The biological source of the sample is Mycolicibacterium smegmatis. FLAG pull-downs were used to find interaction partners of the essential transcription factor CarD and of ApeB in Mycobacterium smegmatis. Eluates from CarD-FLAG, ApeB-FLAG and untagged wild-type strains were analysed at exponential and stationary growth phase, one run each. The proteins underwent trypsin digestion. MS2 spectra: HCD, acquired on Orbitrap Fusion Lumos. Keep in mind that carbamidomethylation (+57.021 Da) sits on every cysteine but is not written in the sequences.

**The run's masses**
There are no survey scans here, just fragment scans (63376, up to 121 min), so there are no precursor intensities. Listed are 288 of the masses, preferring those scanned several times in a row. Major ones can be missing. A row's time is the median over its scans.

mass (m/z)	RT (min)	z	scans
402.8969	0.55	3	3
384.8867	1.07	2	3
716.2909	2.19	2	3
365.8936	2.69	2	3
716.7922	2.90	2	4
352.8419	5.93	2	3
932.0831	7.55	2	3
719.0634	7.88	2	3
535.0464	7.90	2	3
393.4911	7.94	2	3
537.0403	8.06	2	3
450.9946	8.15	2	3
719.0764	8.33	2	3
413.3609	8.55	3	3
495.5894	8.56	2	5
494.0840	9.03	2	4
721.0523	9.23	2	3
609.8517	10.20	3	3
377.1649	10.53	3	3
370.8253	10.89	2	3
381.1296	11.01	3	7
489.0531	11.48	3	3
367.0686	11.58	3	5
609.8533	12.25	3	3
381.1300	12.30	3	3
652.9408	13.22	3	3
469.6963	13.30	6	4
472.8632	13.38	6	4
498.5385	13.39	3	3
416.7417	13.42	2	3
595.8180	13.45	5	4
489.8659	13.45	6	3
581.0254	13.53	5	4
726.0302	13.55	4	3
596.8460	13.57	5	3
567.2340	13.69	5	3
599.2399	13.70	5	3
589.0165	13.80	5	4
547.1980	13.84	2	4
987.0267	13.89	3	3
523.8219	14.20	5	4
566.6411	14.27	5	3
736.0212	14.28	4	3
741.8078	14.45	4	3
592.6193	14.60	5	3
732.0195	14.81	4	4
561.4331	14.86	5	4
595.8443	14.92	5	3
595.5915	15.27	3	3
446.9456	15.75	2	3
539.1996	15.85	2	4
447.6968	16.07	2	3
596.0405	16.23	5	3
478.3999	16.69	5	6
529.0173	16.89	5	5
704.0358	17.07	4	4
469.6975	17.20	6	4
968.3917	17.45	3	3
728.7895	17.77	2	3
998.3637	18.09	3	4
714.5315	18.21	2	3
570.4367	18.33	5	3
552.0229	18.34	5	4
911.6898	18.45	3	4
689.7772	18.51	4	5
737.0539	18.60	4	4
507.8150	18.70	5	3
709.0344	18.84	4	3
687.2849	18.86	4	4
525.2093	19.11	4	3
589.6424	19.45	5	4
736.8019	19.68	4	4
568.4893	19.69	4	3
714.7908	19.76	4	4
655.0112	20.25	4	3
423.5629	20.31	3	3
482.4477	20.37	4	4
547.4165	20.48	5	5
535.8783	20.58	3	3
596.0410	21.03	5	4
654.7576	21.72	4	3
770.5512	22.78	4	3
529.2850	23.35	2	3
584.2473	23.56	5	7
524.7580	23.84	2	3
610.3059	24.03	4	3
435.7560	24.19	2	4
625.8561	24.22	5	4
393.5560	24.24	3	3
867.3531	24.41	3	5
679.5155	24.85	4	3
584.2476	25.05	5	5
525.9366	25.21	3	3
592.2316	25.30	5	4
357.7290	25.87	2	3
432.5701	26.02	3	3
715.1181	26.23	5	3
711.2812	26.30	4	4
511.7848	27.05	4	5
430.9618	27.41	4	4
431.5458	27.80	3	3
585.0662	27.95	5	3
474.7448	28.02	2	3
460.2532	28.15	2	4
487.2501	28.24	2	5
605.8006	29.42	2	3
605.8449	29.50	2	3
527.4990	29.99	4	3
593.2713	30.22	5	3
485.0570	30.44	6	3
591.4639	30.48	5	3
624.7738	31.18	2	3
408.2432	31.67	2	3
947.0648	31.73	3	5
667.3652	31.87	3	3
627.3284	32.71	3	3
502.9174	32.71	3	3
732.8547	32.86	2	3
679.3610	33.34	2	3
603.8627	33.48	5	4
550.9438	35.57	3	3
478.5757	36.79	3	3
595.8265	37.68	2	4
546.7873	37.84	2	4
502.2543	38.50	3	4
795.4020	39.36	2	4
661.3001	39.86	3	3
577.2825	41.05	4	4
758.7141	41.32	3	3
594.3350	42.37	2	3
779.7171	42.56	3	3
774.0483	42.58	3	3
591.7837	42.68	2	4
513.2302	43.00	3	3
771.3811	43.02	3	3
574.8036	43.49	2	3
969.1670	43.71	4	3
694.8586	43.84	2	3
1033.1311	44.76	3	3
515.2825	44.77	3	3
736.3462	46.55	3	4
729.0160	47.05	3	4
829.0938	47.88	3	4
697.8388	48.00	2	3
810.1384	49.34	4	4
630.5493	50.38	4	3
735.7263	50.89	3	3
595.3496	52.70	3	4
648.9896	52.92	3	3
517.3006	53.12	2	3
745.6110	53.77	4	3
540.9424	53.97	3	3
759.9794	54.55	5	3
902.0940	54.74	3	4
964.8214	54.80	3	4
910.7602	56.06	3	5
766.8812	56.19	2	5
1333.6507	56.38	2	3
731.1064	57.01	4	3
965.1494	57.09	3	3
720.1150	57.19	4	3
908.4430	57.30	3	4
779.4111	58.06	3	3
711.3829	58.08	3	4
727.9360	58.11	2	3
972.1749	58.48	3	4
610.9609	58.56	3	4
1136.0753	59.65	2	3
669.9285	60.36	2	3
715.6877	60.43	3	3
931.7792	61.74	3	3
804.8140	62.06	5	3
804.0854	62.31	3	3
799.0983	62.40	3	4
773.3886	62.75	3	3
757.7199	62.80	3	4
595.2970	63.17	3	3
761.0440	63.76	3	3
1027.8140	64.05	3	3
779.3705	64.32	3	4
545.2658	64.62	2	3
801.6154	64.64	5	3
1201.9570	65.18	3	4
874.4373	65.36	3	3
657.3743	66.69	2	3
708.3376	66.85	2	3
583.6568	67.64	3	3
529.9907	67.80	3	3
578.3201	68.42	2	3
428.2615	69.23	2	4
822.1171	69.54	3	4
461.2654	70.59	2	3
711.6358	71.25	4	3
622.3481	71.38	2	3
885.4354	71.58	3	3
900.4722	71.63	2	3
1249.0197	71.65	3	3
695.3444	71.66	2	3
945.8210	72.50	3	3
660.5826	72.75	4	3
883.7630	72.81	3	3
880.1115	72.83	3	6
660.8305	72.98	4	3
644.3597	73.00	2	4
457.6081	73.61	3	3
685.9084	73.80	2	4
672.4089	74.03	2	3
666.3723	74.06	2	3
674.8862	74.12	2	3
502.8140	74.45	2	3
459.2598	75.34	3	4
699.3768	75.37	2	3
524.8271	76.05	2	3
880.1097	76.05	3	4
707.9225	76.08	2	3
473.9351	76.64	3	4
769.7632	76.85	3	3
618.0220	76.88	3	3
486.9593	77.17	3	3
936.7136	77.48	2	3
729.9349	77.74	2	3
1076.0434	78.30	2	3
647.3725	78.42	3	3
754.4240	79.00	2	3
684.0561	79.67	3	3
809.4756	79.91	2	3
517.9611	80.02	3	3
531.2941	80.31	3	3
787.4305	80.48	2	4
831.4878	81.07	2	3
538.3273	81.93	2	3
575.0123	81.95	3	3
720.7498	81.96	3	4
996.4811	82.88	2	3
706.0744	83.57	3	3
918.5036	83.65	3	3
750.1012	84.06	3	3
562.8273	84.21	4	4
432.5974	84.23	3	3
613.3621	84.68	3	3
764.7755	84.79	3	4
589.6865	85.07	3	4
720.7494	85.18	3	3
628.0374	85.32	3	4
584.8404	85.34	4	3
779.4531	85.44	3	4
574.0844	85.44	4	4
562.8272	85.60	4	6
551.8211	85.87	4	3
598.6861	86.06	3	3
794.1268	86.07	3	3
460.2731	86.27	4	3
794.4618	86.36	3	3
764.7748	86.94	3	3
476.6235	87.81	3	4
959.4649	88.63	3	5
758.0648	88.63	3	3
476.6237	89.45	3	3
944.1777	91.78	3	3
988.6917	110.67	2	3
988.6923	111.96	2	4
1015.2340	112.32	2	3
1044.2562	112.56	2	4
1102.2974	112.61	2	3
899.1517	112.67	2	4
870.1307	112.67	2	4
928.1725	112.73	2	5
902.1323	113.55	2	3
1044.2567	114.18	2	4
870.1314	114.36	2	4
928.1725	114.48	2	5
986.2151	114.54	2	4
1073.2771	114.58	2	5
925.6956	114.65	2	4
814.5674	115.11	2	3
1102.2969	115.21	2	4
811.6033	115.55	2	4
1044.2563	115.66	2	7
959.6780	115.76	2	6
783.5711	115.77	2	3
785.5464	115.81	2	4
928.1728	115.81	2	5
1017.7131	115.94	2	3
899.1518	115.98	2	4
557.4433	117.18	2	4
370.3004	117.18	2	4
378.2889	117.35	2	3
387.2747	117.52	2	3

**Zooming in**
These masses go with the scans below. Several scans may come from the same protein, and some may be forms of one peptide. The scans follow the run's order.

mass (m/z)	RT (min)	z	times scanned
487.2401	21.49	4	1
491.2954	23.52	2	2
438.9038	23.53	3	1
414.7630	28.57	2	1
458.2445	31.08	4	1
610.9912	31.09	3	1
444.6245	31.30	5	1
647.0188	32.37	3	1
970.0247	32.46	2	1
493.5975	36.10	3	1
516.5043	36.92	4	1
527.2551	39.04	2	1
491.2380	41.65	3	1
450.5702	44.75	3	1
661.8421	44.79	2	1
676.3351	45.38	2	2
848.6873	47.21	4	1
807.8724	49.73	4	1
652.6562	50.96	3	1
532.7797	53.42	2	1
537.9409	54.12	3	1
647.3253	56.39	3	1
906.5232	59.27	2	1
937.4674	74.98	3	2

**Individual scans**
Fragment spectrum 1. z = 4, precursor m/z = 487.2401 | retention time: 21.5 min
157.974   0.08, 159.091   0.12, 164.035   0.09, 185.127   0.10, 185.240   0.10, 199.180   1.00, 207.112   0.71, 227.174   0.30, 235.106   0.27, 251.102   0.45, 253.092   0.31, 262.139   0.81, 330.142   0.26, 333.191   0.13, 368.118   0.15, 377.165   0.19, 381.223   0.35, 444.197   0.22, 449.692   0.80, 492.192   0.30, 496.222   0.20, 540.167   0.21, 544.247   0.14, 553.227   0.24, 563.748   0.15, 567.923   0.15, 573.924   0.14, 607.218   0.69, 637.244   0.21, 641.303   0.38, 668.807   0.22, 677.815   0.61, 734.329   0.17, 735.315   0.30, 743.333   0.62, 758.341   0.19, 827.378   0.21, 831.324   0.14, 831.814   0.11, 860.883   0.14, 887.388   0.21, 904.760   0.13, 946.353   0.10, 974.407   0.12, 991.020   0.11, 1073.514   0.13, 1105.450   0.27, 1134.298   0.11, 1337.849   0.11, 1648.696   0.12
What each peak is: y3 +PHK 381.223 | y9 1073.514 | y12++ +GSH 677.815 | y13++ +M 743.333 | y15+++ +AY 573.924 | b2 +LL 227.174 | y12-H2O++ 668.807 | y13-H2O++ 734.329 | a2 199.180
Peptide candidates:
- LLAYMGSHGYTHAYPHK | 90%
Source protein: Flavin-binding monooxygenase (MSMEI_1992, I7FI54)

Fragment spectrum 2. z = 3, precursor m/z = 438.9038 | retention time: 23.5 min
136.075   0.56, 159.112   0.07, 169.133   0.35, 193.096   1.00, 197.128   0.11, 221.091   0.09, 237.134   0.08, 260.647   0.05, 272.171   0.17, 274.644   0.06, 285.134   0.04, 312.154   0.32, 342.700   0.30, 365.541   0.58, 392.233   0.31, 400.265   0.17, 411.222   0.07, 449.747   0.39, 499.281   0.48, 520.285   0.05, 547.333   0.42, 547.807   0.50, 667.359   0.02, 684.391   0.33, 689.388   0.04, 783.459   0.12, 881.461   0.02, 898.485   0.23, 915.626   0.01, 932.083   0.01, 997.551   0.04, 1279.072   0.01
What each peak is: y2 +PR 272.171 | y3 +K 400.265 | y4 +F 547.333 | y5 +H 684.391 | y5++ 342.700 | y6 +V 783.459 | y6++ 392.233 | y7 +D 898.485 | y7++ 449.747 | y8 +V 997.551 | y8++ 499.281 | y9++ +P 547.807 | y9+++ 365.541 | b2 +GY 221.091 | y5-NH3 667.359 | y7-NH3 881.461 | a2 193.096 | int. PV-CO 169.133 | int. PV 197.128 | int. VH 237.134 | int. HF 285.134 | int. PVD 312.154 | int. PVDV 411.222 | immonium Y 136.075
Peptide candidates:
- GYPVDVHFKPR | 99%
Source protein: Flavin-binding monooxygenase (MSMEI_1992, I7FI54)

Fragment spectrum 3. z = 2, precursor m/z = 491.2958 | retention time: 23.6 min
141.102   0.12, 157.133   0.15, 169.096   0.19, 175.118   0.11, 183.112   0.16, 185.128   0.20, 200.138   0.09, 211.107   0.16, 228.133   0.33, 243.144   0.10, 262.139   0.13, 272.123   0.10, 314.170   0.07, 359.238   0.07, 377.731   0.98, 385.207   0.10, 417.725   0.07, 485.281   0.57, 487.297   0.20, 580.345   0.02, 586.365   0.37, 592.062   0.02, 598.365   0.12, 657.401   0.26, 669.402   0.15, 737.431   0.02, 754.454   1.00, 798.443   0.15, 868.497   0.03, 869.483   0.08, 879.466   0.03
What each peak is: y1 +R 175.118 | y3 +AI 359.238 | y4 +Q 487.297 | y5 +V 586.365 | y6 +A 657.401 | y7 +P 754.454 | y7++ 377.731 | y8 +N 868.497 | b2 +IN 228.133 | y7-NH3 737.431 | b2-NH3 211.107 | a2 200.138 | int. PA-CO 141.102 | int. AI-CO 157.133 | int. PA 169.096 | int. AI 185.128 | int. PAVQAI 580.345
Peptide candidates:
- INPAVQAIR | 99%
Source protein: Flavin-binding monooxygenase (MSMEI_1992, I7FI54)

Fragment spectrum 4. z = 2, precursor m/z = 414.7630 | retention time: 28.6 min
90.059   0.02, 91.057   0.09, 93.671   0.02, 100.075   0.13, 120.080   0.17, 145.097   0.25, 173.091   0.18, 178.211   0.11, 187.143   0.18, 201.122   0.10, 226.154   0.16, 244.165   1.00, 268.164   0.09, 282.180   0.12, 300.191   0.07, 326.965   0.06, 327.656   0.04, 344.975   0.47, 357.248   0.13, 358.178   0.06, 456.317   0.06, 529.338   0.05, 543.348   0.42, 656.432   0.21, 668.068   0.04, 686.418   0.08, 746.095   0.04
What each peak is: y2 +PK 244.165 | y3 +L 357.248 | y4 +V 456.317 | y5 +S 543.348 | y6 +I 656.432 | b2 +AT 173.091 | y2-H2O 226.154 | b3-H2O 268.164 | a2 145.097 | int. IS 201.122 | int. ISV-H2O 282.180 | int. ISV 300.191
Peptide candidates:
- ATISVLPK | 99%
Source protein: Flavin-binding monooxygenase (MSMEI_1992, I7FI54)

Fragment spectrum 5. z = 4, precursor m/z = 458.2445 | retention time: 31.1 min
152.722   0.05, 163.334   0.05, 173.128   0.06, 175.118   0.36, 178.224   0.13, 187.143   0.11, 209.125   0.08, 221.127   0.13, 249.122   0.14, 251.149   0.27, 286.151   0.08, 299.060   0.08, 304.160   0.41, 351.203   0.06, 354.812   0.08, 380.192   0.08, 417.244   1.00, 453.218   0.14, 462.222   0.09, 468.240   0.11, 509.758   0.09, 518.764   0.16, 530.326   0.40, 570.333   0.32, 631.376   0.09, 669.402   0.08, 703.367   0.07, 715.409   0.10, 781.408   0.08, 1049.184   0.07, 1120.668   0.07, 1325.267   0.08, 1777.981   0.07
What each peak is: y1 +R 175.118 | y2 +E 304.160 | y3 +L 417.244 | y3++ 209.125 | y4 +L 530.326 | y5 +T 631.376 | b2 +IH 251.149 | b3 +E 380.192 | b8++ 468.240 | b9++ +T 518.764 | y2-H2O 286.151 | y13-H2O++ 781.408 | b9-H2O++ 509.758
Peptide candidates:
- IHEKCPGLTYTLLER | 99%
Source protein: Flavin-binding monooxygenase (MSMEI_1992, I7FI54)

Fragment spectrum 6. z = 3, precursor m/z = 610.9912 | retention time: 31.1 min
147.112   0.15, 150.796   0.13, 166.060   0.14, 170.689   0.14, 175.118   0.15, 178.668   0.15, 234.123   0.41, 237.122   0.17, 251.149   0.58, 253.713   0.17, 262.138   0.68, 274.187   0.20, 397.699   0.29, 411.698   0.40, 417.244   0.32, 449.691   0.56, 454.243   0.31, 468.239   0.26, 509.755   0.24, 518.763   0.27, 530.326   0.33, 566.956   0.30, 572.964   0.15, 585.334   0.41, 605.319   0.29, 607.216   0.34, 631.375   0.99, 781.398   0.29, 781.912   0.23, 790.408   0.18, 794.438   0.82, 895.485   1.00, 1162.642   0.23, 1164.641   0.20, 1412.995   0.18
What each peak is: y1 +R 175.118 | y3 +LE 417.244 | y4 +L 530.326 | y5 +T 631.375 | y6 +Y 794.438 | y7 +T 895.485 | y10 +PGL 1162.642 | y13++ +EKC 790.408 | y14+++ +H 572.964 | b2 +IH 251.149 | b7++ 411.698 | b8++ +L 468.239 | b9++ +T 518.763 | y13-H2O++ 781.398 | b9-H2O++ 509.755
Peptide candidates:
- IHEKCPGLTYTLLER via the M+1 peak | 99%
Source protein: Flavin-binding monooxygenase (MSMEI_1992, I7FI54)

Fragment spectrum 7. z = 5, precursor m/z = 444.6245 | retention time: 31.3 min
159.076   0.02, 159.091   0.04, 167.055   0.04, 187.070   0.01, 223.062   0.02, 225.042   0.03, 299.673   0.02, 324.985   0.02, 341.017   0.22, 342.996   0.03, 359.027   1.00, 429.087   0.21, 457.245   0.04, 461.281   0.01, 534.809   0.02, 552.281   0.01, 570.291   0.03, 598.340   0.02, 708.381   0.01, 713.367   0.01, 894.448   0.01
What each peak is: y4 461.281 | y5 +H 598.340 | y5++ 299.673 | y6 +D 713.367 | y8++ +SL 457.245 | y10++ +PE 570.291 | b2 +GE 187.070 | b8 894.448 | a2 159.076 | immonium W 159.091
Peptide candidates:
- GEVVHPQFWPESLDHTGKR | 90%
Source protein: Flavin-binding monooxygenase (MSMEI_1992, I7FI54)

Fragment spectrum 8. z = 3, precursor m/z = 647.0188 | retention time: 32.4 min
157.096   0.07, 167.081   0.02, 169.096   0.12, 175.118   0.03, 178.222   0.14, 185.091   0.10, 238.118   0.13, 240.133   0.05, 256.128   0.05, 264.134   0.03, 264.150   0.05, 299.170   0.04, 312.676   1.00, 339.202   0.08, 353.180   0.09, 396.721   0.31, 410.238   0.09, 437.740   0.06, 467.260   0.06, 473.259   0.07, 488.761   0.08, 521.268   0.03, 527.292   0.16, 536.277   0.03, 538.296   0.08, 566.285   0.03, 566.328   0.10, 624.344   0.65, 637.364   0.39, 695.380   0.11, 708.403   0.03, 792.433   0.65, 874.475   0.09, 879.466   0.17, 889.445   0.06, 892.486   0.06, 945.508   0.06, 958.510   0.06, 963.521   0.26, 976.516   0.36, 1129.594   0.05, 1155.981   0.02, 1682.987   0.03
What each peak is: y1 +R 175.118 | y5 527.292 | y5++ 264.150 | y6 +P 624.344 | y6++ 312.676 | y7 +A 695.380 | y8 +P 792.433 | y8++ 396.721 | y9 +S 879.466 | y10 +P 976.516 | y10++ 488.761 | b2 +AP 169.096 | b3 +A 240.133 | b5 +AV 410.238 | b6 +Q 538.296 | b7 +V 637.364 | b10 +PAS 892.486 | b11 +A 963.521 | y10-H2O 958.510 | b6-NH3 521.268 | b10-H2O 874.475 | b11-H2O 945.508 | b13-H2O 1129.594 | int. PS-CO 157.096 | int. PS-H2O 167.081 | int. PS 185.091 | int. PAS-H2O 238.118 | int. PAS 256.128 | int. AVQ 299.170 | int. PAAV 339.202 | int. APSP 353.180 | int. PAAVQ 467.260 | int. PAAVQV 566.328
Peptide candidates:
- APAAVQVPASAPSPAPPSAPR | 98%
Source protein: Flavin-binding monooxygenase (MSMEI_1992, I7FI54)

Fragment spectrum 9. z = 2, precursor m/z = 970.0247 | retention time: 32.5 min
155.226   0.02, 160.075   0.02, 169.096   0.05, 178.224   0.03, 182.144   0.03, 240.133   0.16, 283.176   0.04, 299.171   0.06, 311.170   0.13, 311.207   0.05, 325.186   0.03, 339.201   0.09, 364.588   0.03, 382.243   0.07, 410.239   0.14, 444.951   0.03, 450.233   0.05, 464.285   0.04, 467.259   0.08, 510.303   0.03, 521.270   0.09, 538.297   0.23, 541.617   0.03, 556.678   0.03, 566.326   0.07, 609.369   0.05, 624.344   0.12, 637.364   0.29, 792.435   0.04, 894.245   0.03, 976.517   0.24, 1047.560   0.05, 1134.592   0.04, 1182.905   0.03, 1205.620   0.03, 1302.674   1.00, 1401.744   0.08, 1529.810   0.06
Same neutral mass as scan 8, at another charge and at about the same time. Shared peaks include that scan's b2, b3, b5, b6, b7, y6, y8 and y10.
What each peak is: y6 624.344 | y8 +PA 792.435 | y10 +PS 976.517 | y11 +A 1047.560 | y12 +S 1134.592 | y13 +A 1205.620 | y14 +P 1302.674 | y15 +V 1401.744 | y16 +Q 1529.810 | b2 +AP 169.096 | b3 +A 240.133 | b4 +A 311.170 | b5 +V 410.239 | b6 +Q 538.297 | b7 +V 637.364 | b6-NH3 521.270 | a4 283.176 | a5 382.243 | a6 510.303 | a7 609.369 | int. AVQ 299.171 | int. QVP 325.186 | int. PAAV 339.201 | int. PSPAP 450.233 | int. PAAVQ 467.259 | int. PAAVQV 566.326
Peptide candidates:
- APAAVQVPASAPSPAPPSAPR | 99%
Source protein: Flavin-binding monooxygenase (MSMEI_1992, I7FI54)

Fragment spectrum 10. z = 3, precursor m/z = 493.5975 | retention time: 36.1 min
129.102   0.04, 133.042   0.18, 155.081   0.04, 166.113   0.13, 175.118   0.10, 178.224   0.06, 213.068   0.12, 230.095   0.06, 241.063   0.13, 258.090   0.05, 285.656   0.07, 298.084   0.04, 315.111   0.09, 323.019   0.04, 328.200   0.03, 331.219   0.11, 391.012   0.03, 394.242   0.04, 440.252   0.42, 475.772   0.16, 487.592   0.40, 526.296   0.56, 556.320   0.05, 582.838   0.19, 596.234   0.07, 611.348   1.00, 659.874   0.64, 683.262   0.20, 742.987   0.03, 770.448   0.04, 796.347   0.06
What each peak is: y1 +R 175.118 | y2 +R 331.219 | y2++ 166.113 | y6++ 394.242 | y7++ +Y 475.772 | y8++ +T 526.296 | y9++ +L 582.838 | y10++ +G 611.348 | y11++ +P 659.874 | y11+++ 440.252 | b2 +CP 258.090 | b3 +G 315.111 | y4-NH3 556.320 | y6-NH3 770.448 | a1 133.042 | a2 230.095 | p-H2O+++ 487.592 | int. PG 155.081
Peptide candidates:
- CPGLTYTLLERR | 99%
Source protein: Flavin-binding monooxygenase (MSMEI_1992, I7FI54)

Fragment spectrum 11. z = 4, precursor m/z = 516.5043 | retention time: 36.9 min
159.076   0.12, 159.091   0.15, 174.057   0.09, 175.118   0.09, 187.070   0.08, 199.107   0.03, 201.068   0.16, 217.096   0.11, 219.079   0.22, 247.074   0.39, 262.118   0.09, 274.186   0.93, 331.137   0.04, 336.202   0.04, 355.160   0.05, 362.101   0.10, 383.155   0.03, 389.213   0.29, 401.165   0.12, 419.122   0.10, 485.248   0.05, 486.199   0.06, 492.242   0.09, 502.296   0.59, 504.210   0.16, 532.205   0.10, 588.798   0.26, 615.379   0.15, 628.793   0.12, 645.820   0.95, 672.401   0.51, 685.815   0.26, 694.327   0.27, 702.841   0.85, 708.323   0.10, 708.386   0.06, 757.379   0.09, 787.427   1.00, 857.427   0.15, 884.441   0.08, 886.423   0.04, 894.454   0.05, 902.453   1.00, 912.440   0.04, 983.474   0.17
What each peak is: y7 757.379 | y8 +E 886.423 | y9 +P 983.474 | y9++ 492.242 | b2 +GE 187.070 | a2 159.076 | immonium W 159.091
Peptide candidates:
- GEVVHPQFWPESLDHTGK | 90%
Source protein: Flavin-binding monooxygenase (MSMEI_1992, I7FI54)

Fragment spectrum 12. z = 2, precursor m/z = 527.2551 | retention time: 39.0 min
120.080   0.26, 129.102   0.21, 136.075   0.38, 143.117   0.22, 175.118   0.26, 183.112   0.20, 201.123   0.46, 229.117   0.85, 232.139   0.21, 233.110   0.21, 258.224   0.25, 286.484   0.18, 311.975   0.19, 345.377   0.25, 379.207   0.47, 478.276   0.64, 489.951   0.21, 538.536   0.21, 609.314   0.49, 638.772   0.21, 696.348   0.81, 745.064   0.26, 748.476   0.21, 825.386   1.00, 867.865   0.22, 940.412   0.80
What each peak is: y1 +R 175.118 | y2 +G 232.139 | y3 +F 379.207 | y4 +V 478.276 | y5 +M 609.314 | y6 +S 696.348 | y7 +E 825.386 | y8 +D 940.412 | b2 +ID 229.117 | a2 201.123 | immonium F 120.080
Peptide candidates:
- IDESMVFGR | 99%
Source protein: Flavin-binding monooxygenase (MSMEI_1992, I7FI54)

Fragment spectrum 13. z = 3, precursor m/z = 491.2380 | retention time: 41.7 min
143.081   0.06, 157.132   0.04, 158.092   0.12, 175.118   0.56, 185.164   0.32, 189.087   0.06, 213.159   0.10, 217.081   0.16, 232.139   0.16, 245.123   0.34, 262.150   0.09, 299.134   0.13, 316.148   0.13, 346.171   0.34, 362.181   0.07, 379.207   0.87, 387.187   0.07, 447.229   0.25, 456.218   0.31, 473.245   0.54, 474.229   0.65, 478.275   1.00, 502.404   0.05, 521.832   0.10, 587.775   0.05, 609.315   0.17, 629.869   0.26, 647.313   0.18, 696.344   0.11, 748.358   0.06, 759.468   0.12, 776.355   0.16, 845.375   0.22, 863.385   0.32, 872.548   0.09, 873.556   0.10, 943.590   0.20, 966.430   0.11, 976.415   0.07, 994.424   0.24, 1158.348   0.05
Relative to scan 12, this peptide measures about 418.20 Da heavier. The peaks in common include that scan's y1, y2, y3, y4, y5 and y6. Shifted by that mass: scan 12's b2 to 647.313 (b5 here).
What each peak is: y1 +R 175.118 | y2 +G 232.139 | y3 +F 379.207 | y4 +V 478.275 | y5 +M 609.315 | y6 +S 696.344 | b5 647.313 | b6 +E 776.355 | b7 +S 863.385 | b8 +M 994.424 | y1-NH3 158.092 | y3-NH3 362.181 | b7-H2O 845.375 | b8-H2O 976.415 | a6 748.358 | a8 966.430 | int. ES-CO 189.087 | int. ES 217.081
Peptide candidates:
- FDRIDESMVFGR | 99%
Source protein: Flavin-binding monooxygenase (MSMEI_1992, I7FI54)

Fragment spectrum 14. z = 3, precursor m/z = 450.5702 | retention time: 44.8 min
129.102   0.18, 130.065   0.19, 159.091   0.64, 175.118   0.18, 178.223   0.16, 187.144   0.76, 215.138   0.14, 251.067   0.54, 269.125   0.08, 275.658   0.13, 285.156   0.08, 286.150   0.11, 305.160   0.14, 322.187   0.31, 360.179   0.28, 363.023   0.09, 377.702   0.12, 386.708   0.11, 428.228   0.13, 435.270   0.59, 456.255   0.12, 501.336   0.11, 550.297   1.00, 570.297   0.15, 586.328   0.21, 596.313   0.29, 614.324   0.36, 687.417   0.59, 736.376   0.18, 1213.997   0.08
What each peak is: y1 +R 175.118 | y2 +F 322.187 | y3 +L 435.270 | y4 +D 550.297 | y5 +W 736.376 | b2 +ER 286.150 | b4 +IG 456.255 | b6 +GT 614.324 | y2-NH3 305.160 | y5-NH3++ 360.179 | b2-NH3 269.125 | b6-H2O 596.313 | a6 586.328 | immonium W 159.091
Peptide candidates:
- ERIGGTWDLFR | 99%
Source protein: Flavin-binding monooxygenase (MSMEI_1992, I7FI54)

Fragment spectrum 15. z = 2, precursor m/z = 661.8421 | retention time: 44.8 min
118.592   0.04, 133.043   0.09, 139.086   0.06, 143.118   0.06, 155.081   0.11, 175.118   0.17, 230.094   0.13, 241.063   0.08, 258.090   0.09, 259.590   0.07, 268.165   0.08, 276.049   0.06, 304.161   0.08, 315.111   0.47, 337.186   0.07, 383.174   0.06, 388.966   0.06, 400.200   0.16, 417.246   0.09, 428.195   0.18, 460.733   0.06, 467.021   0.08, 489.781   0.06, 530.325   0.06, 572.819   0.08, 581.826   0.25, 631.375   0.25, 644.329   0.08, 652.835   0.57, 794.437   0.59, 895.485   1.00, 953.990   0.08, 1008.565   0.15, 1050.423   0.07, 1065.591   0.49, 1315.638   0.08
Against scan 10, this peptide measures about 156.10 Da lighter. The peaks in common include scan 10's b2, b3 and y1. Shifted by that mass, divided by the ion's charge: that scan's y11++ to 581.826 (y10++ here).
What each peak is: y1 +R 175.118 | y2 +E 304.161 | y3 +L 417.246 | y4 +L 530.325 | y5 +T 631.375 | y6 +Y 794.437 | y7 +T 895.485 | y8 +L 1008.565 | y9 +G 1065.591 | y10++ +P 581.826 | b2 +CP 258.090 | b3 +G 315.111 | b4 +L 428.195 | y10-H2O++ 572.819 | a1 133.043 | a2 230.094 | a4 400.200 | p-H2O++ 652.835 | int. PG 155.081 | int. PGL 268.165
Peptide candidates:
- CPGLTYTLLER | 99%
Source protein: Flavin-binding monooxygenase (MSMEI_1992, I7FI54)

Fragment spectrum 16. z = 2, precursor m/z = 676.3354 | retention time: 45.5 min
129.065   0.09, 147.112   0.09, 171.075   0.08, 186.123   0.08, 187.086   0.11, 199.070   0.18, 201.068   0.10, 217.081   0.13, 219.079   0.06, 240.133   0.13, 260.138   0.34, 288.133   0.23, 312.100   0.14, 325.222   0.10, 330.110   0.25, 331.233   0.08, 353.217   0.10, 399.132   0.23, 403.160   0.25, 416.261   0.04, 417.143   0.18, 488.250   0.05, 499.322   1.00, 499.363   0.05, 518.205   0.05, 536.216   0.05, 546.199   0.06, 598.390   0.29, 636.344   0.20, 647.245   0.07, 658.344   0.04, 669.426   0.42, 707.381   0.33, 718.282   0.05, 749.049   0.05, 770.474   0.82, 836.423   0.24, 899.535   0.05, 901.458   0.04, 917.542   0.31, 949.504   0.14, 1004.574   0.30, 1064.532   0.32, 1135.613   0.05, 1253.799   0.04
What each peak is: y3 +IQR 416.261 | y5 +GY 636.344 | y6 +A 707.381 | y7 +E 836.423 | y8 +L 949.504 | y9 +D 1064.532 | b2 +TW 288.133 | b3 +D 403.160 | a2 260.138
Peptide candidates:
- TWDLEAGYIQR | 99%
Source protein: Flavin-binding monooxygenase (MSMEI_1992, I7FI54)

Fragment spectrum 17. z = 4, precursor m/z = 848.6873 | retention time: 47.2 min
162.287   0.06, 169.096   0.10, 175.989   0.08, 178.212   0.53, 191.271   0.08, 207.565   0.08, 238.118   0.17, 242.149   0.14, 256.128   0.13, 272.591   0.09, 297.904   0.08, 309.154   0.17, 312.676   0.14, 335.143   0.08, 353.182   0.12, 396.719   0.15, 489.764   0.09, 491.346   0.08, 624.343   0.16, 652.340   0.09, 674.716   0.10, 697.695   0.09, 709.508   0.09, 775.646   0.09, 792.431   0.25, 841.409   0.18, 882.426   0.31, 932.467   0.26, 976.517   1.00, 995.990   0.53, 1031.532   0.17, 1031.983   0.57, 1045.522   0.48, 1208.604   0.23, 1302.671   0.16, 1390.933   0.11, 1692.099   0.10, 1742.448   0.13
Against scan 9, the neutral mass is about 1452.69 Da heavier. The peaks in common include that scan's y6, y8, y10 and y14.
What each peak is: y6 624.343 | y6++ 312.676 | y8 +PA 792.431 | y8++ 396.719 | y10 +PS 976.517 | y14 1302.671 | b16++ 882.426 | b18++ +VQ 995.990 | b19++ +V 1045.522 | b23++ 1208.604 | int. AP 169.096 | int. PAS-H2O 238.118 | int. AAV 242.149 | int. PAS 256.128 | int. APSP 353.182
Peptide candidates:
- FDRIDESMVFGRAPAAVQVPASAPSPAPPSAPR | 60%
Source protein: Flavin-binding monooxygenase (MSMEI_1992, I7FI54), if the peptide is right

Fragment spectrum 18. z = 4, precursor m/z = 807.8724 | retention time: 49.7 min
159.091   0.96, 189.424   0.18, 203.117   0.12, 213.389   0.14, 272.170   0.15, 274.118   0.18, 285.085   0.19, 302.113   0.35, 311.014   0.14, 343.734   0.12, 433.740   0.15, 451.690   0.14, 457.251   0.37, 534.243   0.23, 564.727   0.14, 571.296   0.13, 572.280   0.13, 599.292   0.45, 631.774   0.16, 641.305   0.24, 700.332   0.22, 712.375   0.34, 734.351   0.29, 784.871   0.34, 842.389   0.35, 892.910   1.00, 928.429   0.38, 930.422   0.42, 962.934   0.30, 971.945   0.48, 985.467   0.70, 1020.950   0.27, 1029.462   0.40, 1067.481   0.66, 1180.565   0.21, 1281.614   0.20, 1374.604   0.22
What each peak is: y2 +PR 272.170 | y4 +GQ 457.251 | y5 +D 572.280 | y6 +Q 700.332 | y8 +TE 930.422 | y9 +H 1067.481 | y9++ 534.243 | y10 +L 1180.565 | y11 +T 1281.614 | y11++ 641.305 | y12++ +W 734.351 | y13++ +T 784.871 | y14++ +D 842.389 | y15++ +T 892.910 | y16++ +A 928.429 | y17++ +S 971.945 | y18++ +D 1029.462 | b5 599.292 | b6 +L 712.375 | b9 +SAD 985.467 | y17-H2O++ 962.934 | y18-NH3++ 1020.950 | a5 571.296 | int. DW-CO 274.118 | int. DW 302.113 | immonium W 159.091
Peptide candidates:
- FNTHVLSADWDSATDTWTLHTEQDGQPR | 99%
Source protein: Flavin-binding monooxygenase (MSMEI_1992, I7FI54)

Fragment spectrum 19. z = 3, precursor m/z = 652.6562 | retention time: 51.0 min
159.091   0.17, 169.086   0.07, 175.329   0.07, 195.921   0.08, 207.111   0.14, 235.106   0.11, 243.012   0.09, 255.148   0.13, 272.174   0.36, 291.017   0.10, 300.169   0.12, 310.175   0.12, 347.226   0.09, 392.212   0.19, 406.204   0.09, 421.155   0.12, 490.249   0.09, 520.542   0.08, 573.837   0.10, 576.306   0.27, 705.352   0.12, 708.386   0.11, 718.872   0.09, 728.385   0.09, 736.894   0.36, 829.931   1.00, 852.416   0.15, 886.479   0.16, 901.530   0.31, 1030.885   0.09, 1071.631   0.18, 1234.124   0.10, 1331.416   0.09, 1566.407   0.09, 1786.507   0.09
What each peak is: y4 406.204 | y6 +GI 576.306 | y7 +E 705.352 | y8 +F 852.416 | y13++ 718.872 | b3 +M[Oxidation]CL 421.155
Peptide candidates:
- M[Oxidation]CLVLDKDIFEGISSGR | 90%
Source protein: Flavin-binding monooxygenase (MSMEI_1992, I7FI54)

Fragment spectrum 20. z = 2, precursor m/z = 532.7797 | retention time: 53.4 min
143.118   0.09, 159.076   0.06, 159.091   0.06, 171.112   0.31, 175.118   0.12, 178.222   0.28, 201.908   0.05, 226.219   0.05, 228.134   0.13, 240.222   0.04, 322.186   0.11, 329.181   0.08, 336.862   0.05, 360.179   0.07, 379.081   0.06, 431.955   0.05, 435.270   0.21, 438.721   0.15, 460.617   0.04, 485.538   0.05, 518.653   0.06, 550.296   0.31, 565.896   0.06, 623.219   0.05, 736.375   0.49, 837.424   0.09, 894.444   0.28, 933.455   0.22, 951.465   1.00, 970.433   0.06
Compared with scan 14, this peptide measures about 285.14 Da lighter. Recurring here: that scan's y1, y2, y3, y4 and y5. Moved by the same mass: that scan's b4 to 171.112 (b2 here), b6 to 329.181 (b4 here).
What each peak is: y1 +R 175.118 | y2 +F 322.186 | y3 +L 435.270 | y4 +D 550.296 | y5 +W 736.375 | y6 +T 837.424 | y7 +G 894.444 | y8 +G 951.465 | b2 +IG 171.112 | b3 +G 228.134 | b4 +T 329.181 | y5-NH3++ 360.179 | y7-H2O++ 438.721 | y8-H2O 933.455 | a2 143.118 | int. GT 159.076 | immonium W 159.091
Peptide candidates:
- IGGTWDLFR | 99%
Source protein: Flavin-binding monooxygenase (MSMEI_1992, I7FI54)

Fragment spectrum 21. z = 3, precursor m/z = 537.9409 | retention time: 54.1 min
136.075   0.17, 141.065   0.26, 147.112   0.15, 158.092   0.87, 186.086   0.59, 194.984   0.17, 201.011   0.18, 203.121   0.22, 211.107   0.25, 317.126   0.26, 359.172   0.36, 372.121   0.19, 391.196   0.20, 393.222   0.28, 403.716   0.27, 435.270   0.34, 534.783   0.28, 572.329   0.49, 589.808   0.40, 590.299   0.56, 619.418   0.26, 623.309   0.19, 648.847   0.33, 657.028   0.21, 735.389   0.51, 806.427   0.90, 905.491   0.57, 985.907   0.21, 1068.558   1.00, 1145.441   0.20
What each peak is: y3 +LFR 435.270 | y4 +H 572.329 | y5 +Y 735.389 | y6 +A 806.427 | y6++ 403.716 | y7 +V 905.491 | y8 +Y 1068.558 | y8++ 534.783 | b2 +NA 186.086 | b3 +M 317.126 | y9-NH3++ 590.299 | a2 158.092 | int. MVQ 359.172 | int. VQY 391.196 | immonium Y 136.075
Peptide candidates:
- NAMVQYVAYHLFR | 99%
Source protein: Flavin-binding monooxygenase (MSMEI_1992, I7FI54)

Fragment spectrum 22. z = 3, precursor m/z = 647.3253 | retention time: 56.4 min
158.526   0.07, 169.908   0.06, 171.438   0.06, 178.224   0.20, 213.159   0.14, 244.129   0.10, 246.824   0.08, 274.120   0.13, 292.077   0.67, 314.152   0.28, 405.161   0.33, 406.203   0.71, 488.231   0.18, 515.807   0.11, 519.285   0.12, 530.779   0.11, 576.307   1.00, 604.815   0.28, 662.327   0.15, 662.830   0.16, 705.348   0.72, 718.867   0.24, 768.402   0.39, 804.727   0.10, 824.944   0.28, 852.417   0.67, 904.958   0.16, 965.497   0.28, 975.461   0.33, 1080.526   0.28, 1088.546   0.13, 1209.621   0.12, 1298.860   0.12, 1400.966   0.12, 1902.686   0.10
Against scan 19, the neutral mass is about 15.99 Da lighter. The peaks in common include scan 19's y4, y6, y7, y8 and y13++. Moved by the same mass: that scan's b3 to 405.161.
What each peak is: y4 406.203 | y5 +I 519.285 | y6 +G 576.307 | y7 +E 705.348 | y8 +F 852.417 | y9 +I 965.497 | y10 +D 1080.526 | y11++ +K 604.815 | y12++ +D 662.327 | y13++ +L 718.867 | y14++ +V 768.402 | y15++ +L 824.944 | y16++ +C 904.958 | b2 +MC 292.077 | b3 +L 405.161 | b8 975.461 | b8++ 488.231 | b9 +I 1088.546 | int. LV 213.159 | int. DK 244.129 | int. CL 274.120 | y12++ M+1 662.830
Peptide candidates:
- MCLVLDKDIFEGISSGR | 99%
Source protein: Flavin-binding monooxygenase (MSMEI_1992, I7FI54)

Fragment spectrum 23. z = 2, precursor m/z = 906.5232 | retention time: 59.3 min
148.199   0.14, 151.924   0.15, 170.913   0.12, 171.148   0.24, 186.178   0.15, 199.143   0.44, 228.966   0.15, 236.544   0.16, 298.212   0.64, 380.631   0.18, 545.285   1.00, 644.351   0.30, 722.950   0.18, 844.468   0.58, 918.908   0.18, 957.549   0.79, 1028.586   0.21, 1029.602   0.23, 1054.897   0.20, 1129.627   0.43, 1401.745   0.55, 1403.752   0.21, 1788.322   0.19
What each peak is: y5 545.285 | y6 +V 644.351 | y8 +SL 844.468 | y9 +I 957.549 | y10 +A 1028.586 | y11 +T 1129.627 | y15 1401.745 | b2 +VV 199.143 | b3 +V 298.212 | a2 171.148
Peptide candidates:
- VVVIGSGATAISLVPAMAR | 99%
Source protein: Flavin-binding monooxygenase (MSMEI_1992, I7FI54)

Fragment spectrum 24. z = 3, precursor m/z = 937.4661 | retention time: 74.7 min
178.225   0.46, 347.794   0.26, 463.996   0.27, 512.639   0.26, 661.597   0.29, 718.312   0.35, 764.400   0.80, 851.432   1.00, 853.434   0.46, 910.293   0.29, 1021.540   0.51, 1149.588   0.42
What each peak is: y7 764.400 | y8 +S 851.432 | y10 +GI 1021.540 | y12 +GA 1149.588
Peptide candidates:
- GATESDDPAYTDVLIIGAGISGINAAYR | 60%
Source protein: Flavin-binding monooxygenase (MSMEI_1992, I7FI54), if the peptide is right

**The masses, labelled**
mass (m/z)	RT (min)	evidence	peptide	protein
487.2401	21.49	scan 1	LLAYMGSHGYTHAYPHK	Flavin-binding monooxygenase (I7FI54)
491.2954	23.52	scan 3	INPAVQAIR	Flavin-binding monooxygenase (I7FI54)
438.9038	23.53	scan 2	GYPVDVHFKPR	Flavin-binding monooxygenase (I7FI54)
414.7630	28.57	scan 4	ATISVLPK	Flavin-binding monooxygenase (I7FI54)
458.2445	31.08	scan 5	IHEKCPGLTYTLLER	Flavin-binding monooxygenase (I7FI54)
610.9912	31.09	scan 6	IHEKCPGLTYTLLER via the M+1 peak	Flavin-binding monooxygenase (I7FI54)
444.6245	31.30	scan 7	GEVVHPQFWPESLDHTGKR	Flavin-binding monooxygenase (I7FI54)
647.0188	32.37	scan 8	APAAVQVPASAPSPAPPSAPR	Flavin-binding monooxygenase (I7FI54)
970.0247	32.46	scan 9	APAAVQVPASAPSPAPPSAPR	Flavin-binding monooxygenase (I7FI54)
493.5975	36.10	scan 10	CPGLTYTLLERR	Flavin-binding monooxygenase (I7FI54)
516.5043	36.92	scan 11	GEVVHPQFWPESLDHTGK	Flavin-binding monooxygenase (I7FI54)
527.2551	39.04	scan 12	IDESMVFGR	Flavin-binding monooxygenase (I7FI54)
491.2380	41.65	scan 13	FDRIDESMVFGR	Flavin-binding monooxygenase (I7FI54)
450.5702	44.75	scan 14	ERIGGTWDLFR	Flavin-binding monooxygenase (I7FI54)
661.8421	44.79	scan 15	CPGLTYTLLER	Flavin-binding monooxygenase (I7FI54)
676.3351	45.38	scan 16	TWDLEAGYIQR	Flavin-binding monooxygenase (I7FI54)
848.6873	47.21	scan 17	FDRIDESMVFGRAPAAVQVPASAPSPAPPSAPR (uncertain)	Flavin-binding monooxygenase (I7FI54), if the peptide is right
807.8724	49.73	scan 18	FNTHVLSADWDSATDTWTLHTEQDGQPR	Flavin-binding monooxygenase (I7FI54)
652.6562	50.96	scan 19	M[Oxidation]CLVLDKDIFEGISSGR	Flavin-binding monooxygenase (I7FI54)
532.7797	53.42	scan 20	IGGTWDLFR	Flavin-binding monooxygenase (I7FI54)
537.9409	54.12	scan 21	NAMVQYVAYHLFR	Flavin-binding monooxygenase (I7FI54)
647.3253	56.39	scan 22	MCLVLDKDIFEGISSGR	Flavin-binding monooxygenase (I7FI54)
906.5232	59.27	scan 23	VVVIGSGATAISLVPAMAR	Flavin-binding monooxygenase (I7FI54)
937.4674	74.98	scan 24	GATESDDPAYTDVLIIGAGISGINAAYR (uncertain)	Flavin-binding monooxygenase (I7FI54), if the peptide is right

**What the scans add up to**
- Scans 1, 2, 3, 4, 5, 6, 7, 8, 9, 10, 11, 12, 13, 14, 15, 16, 18, 19, 20, 21, 22 and 23: 19 peptides of Flavin-binding monooxygenase (MSMEI_1992, I7FI54). These scans cover residues 30-56, 107-134, 166-203, 224-232, 248-260, 273-291, 299-315, 411-427, 437-447 and 476-508 of its 519 residues. Scans 17 and 24 may belong here too.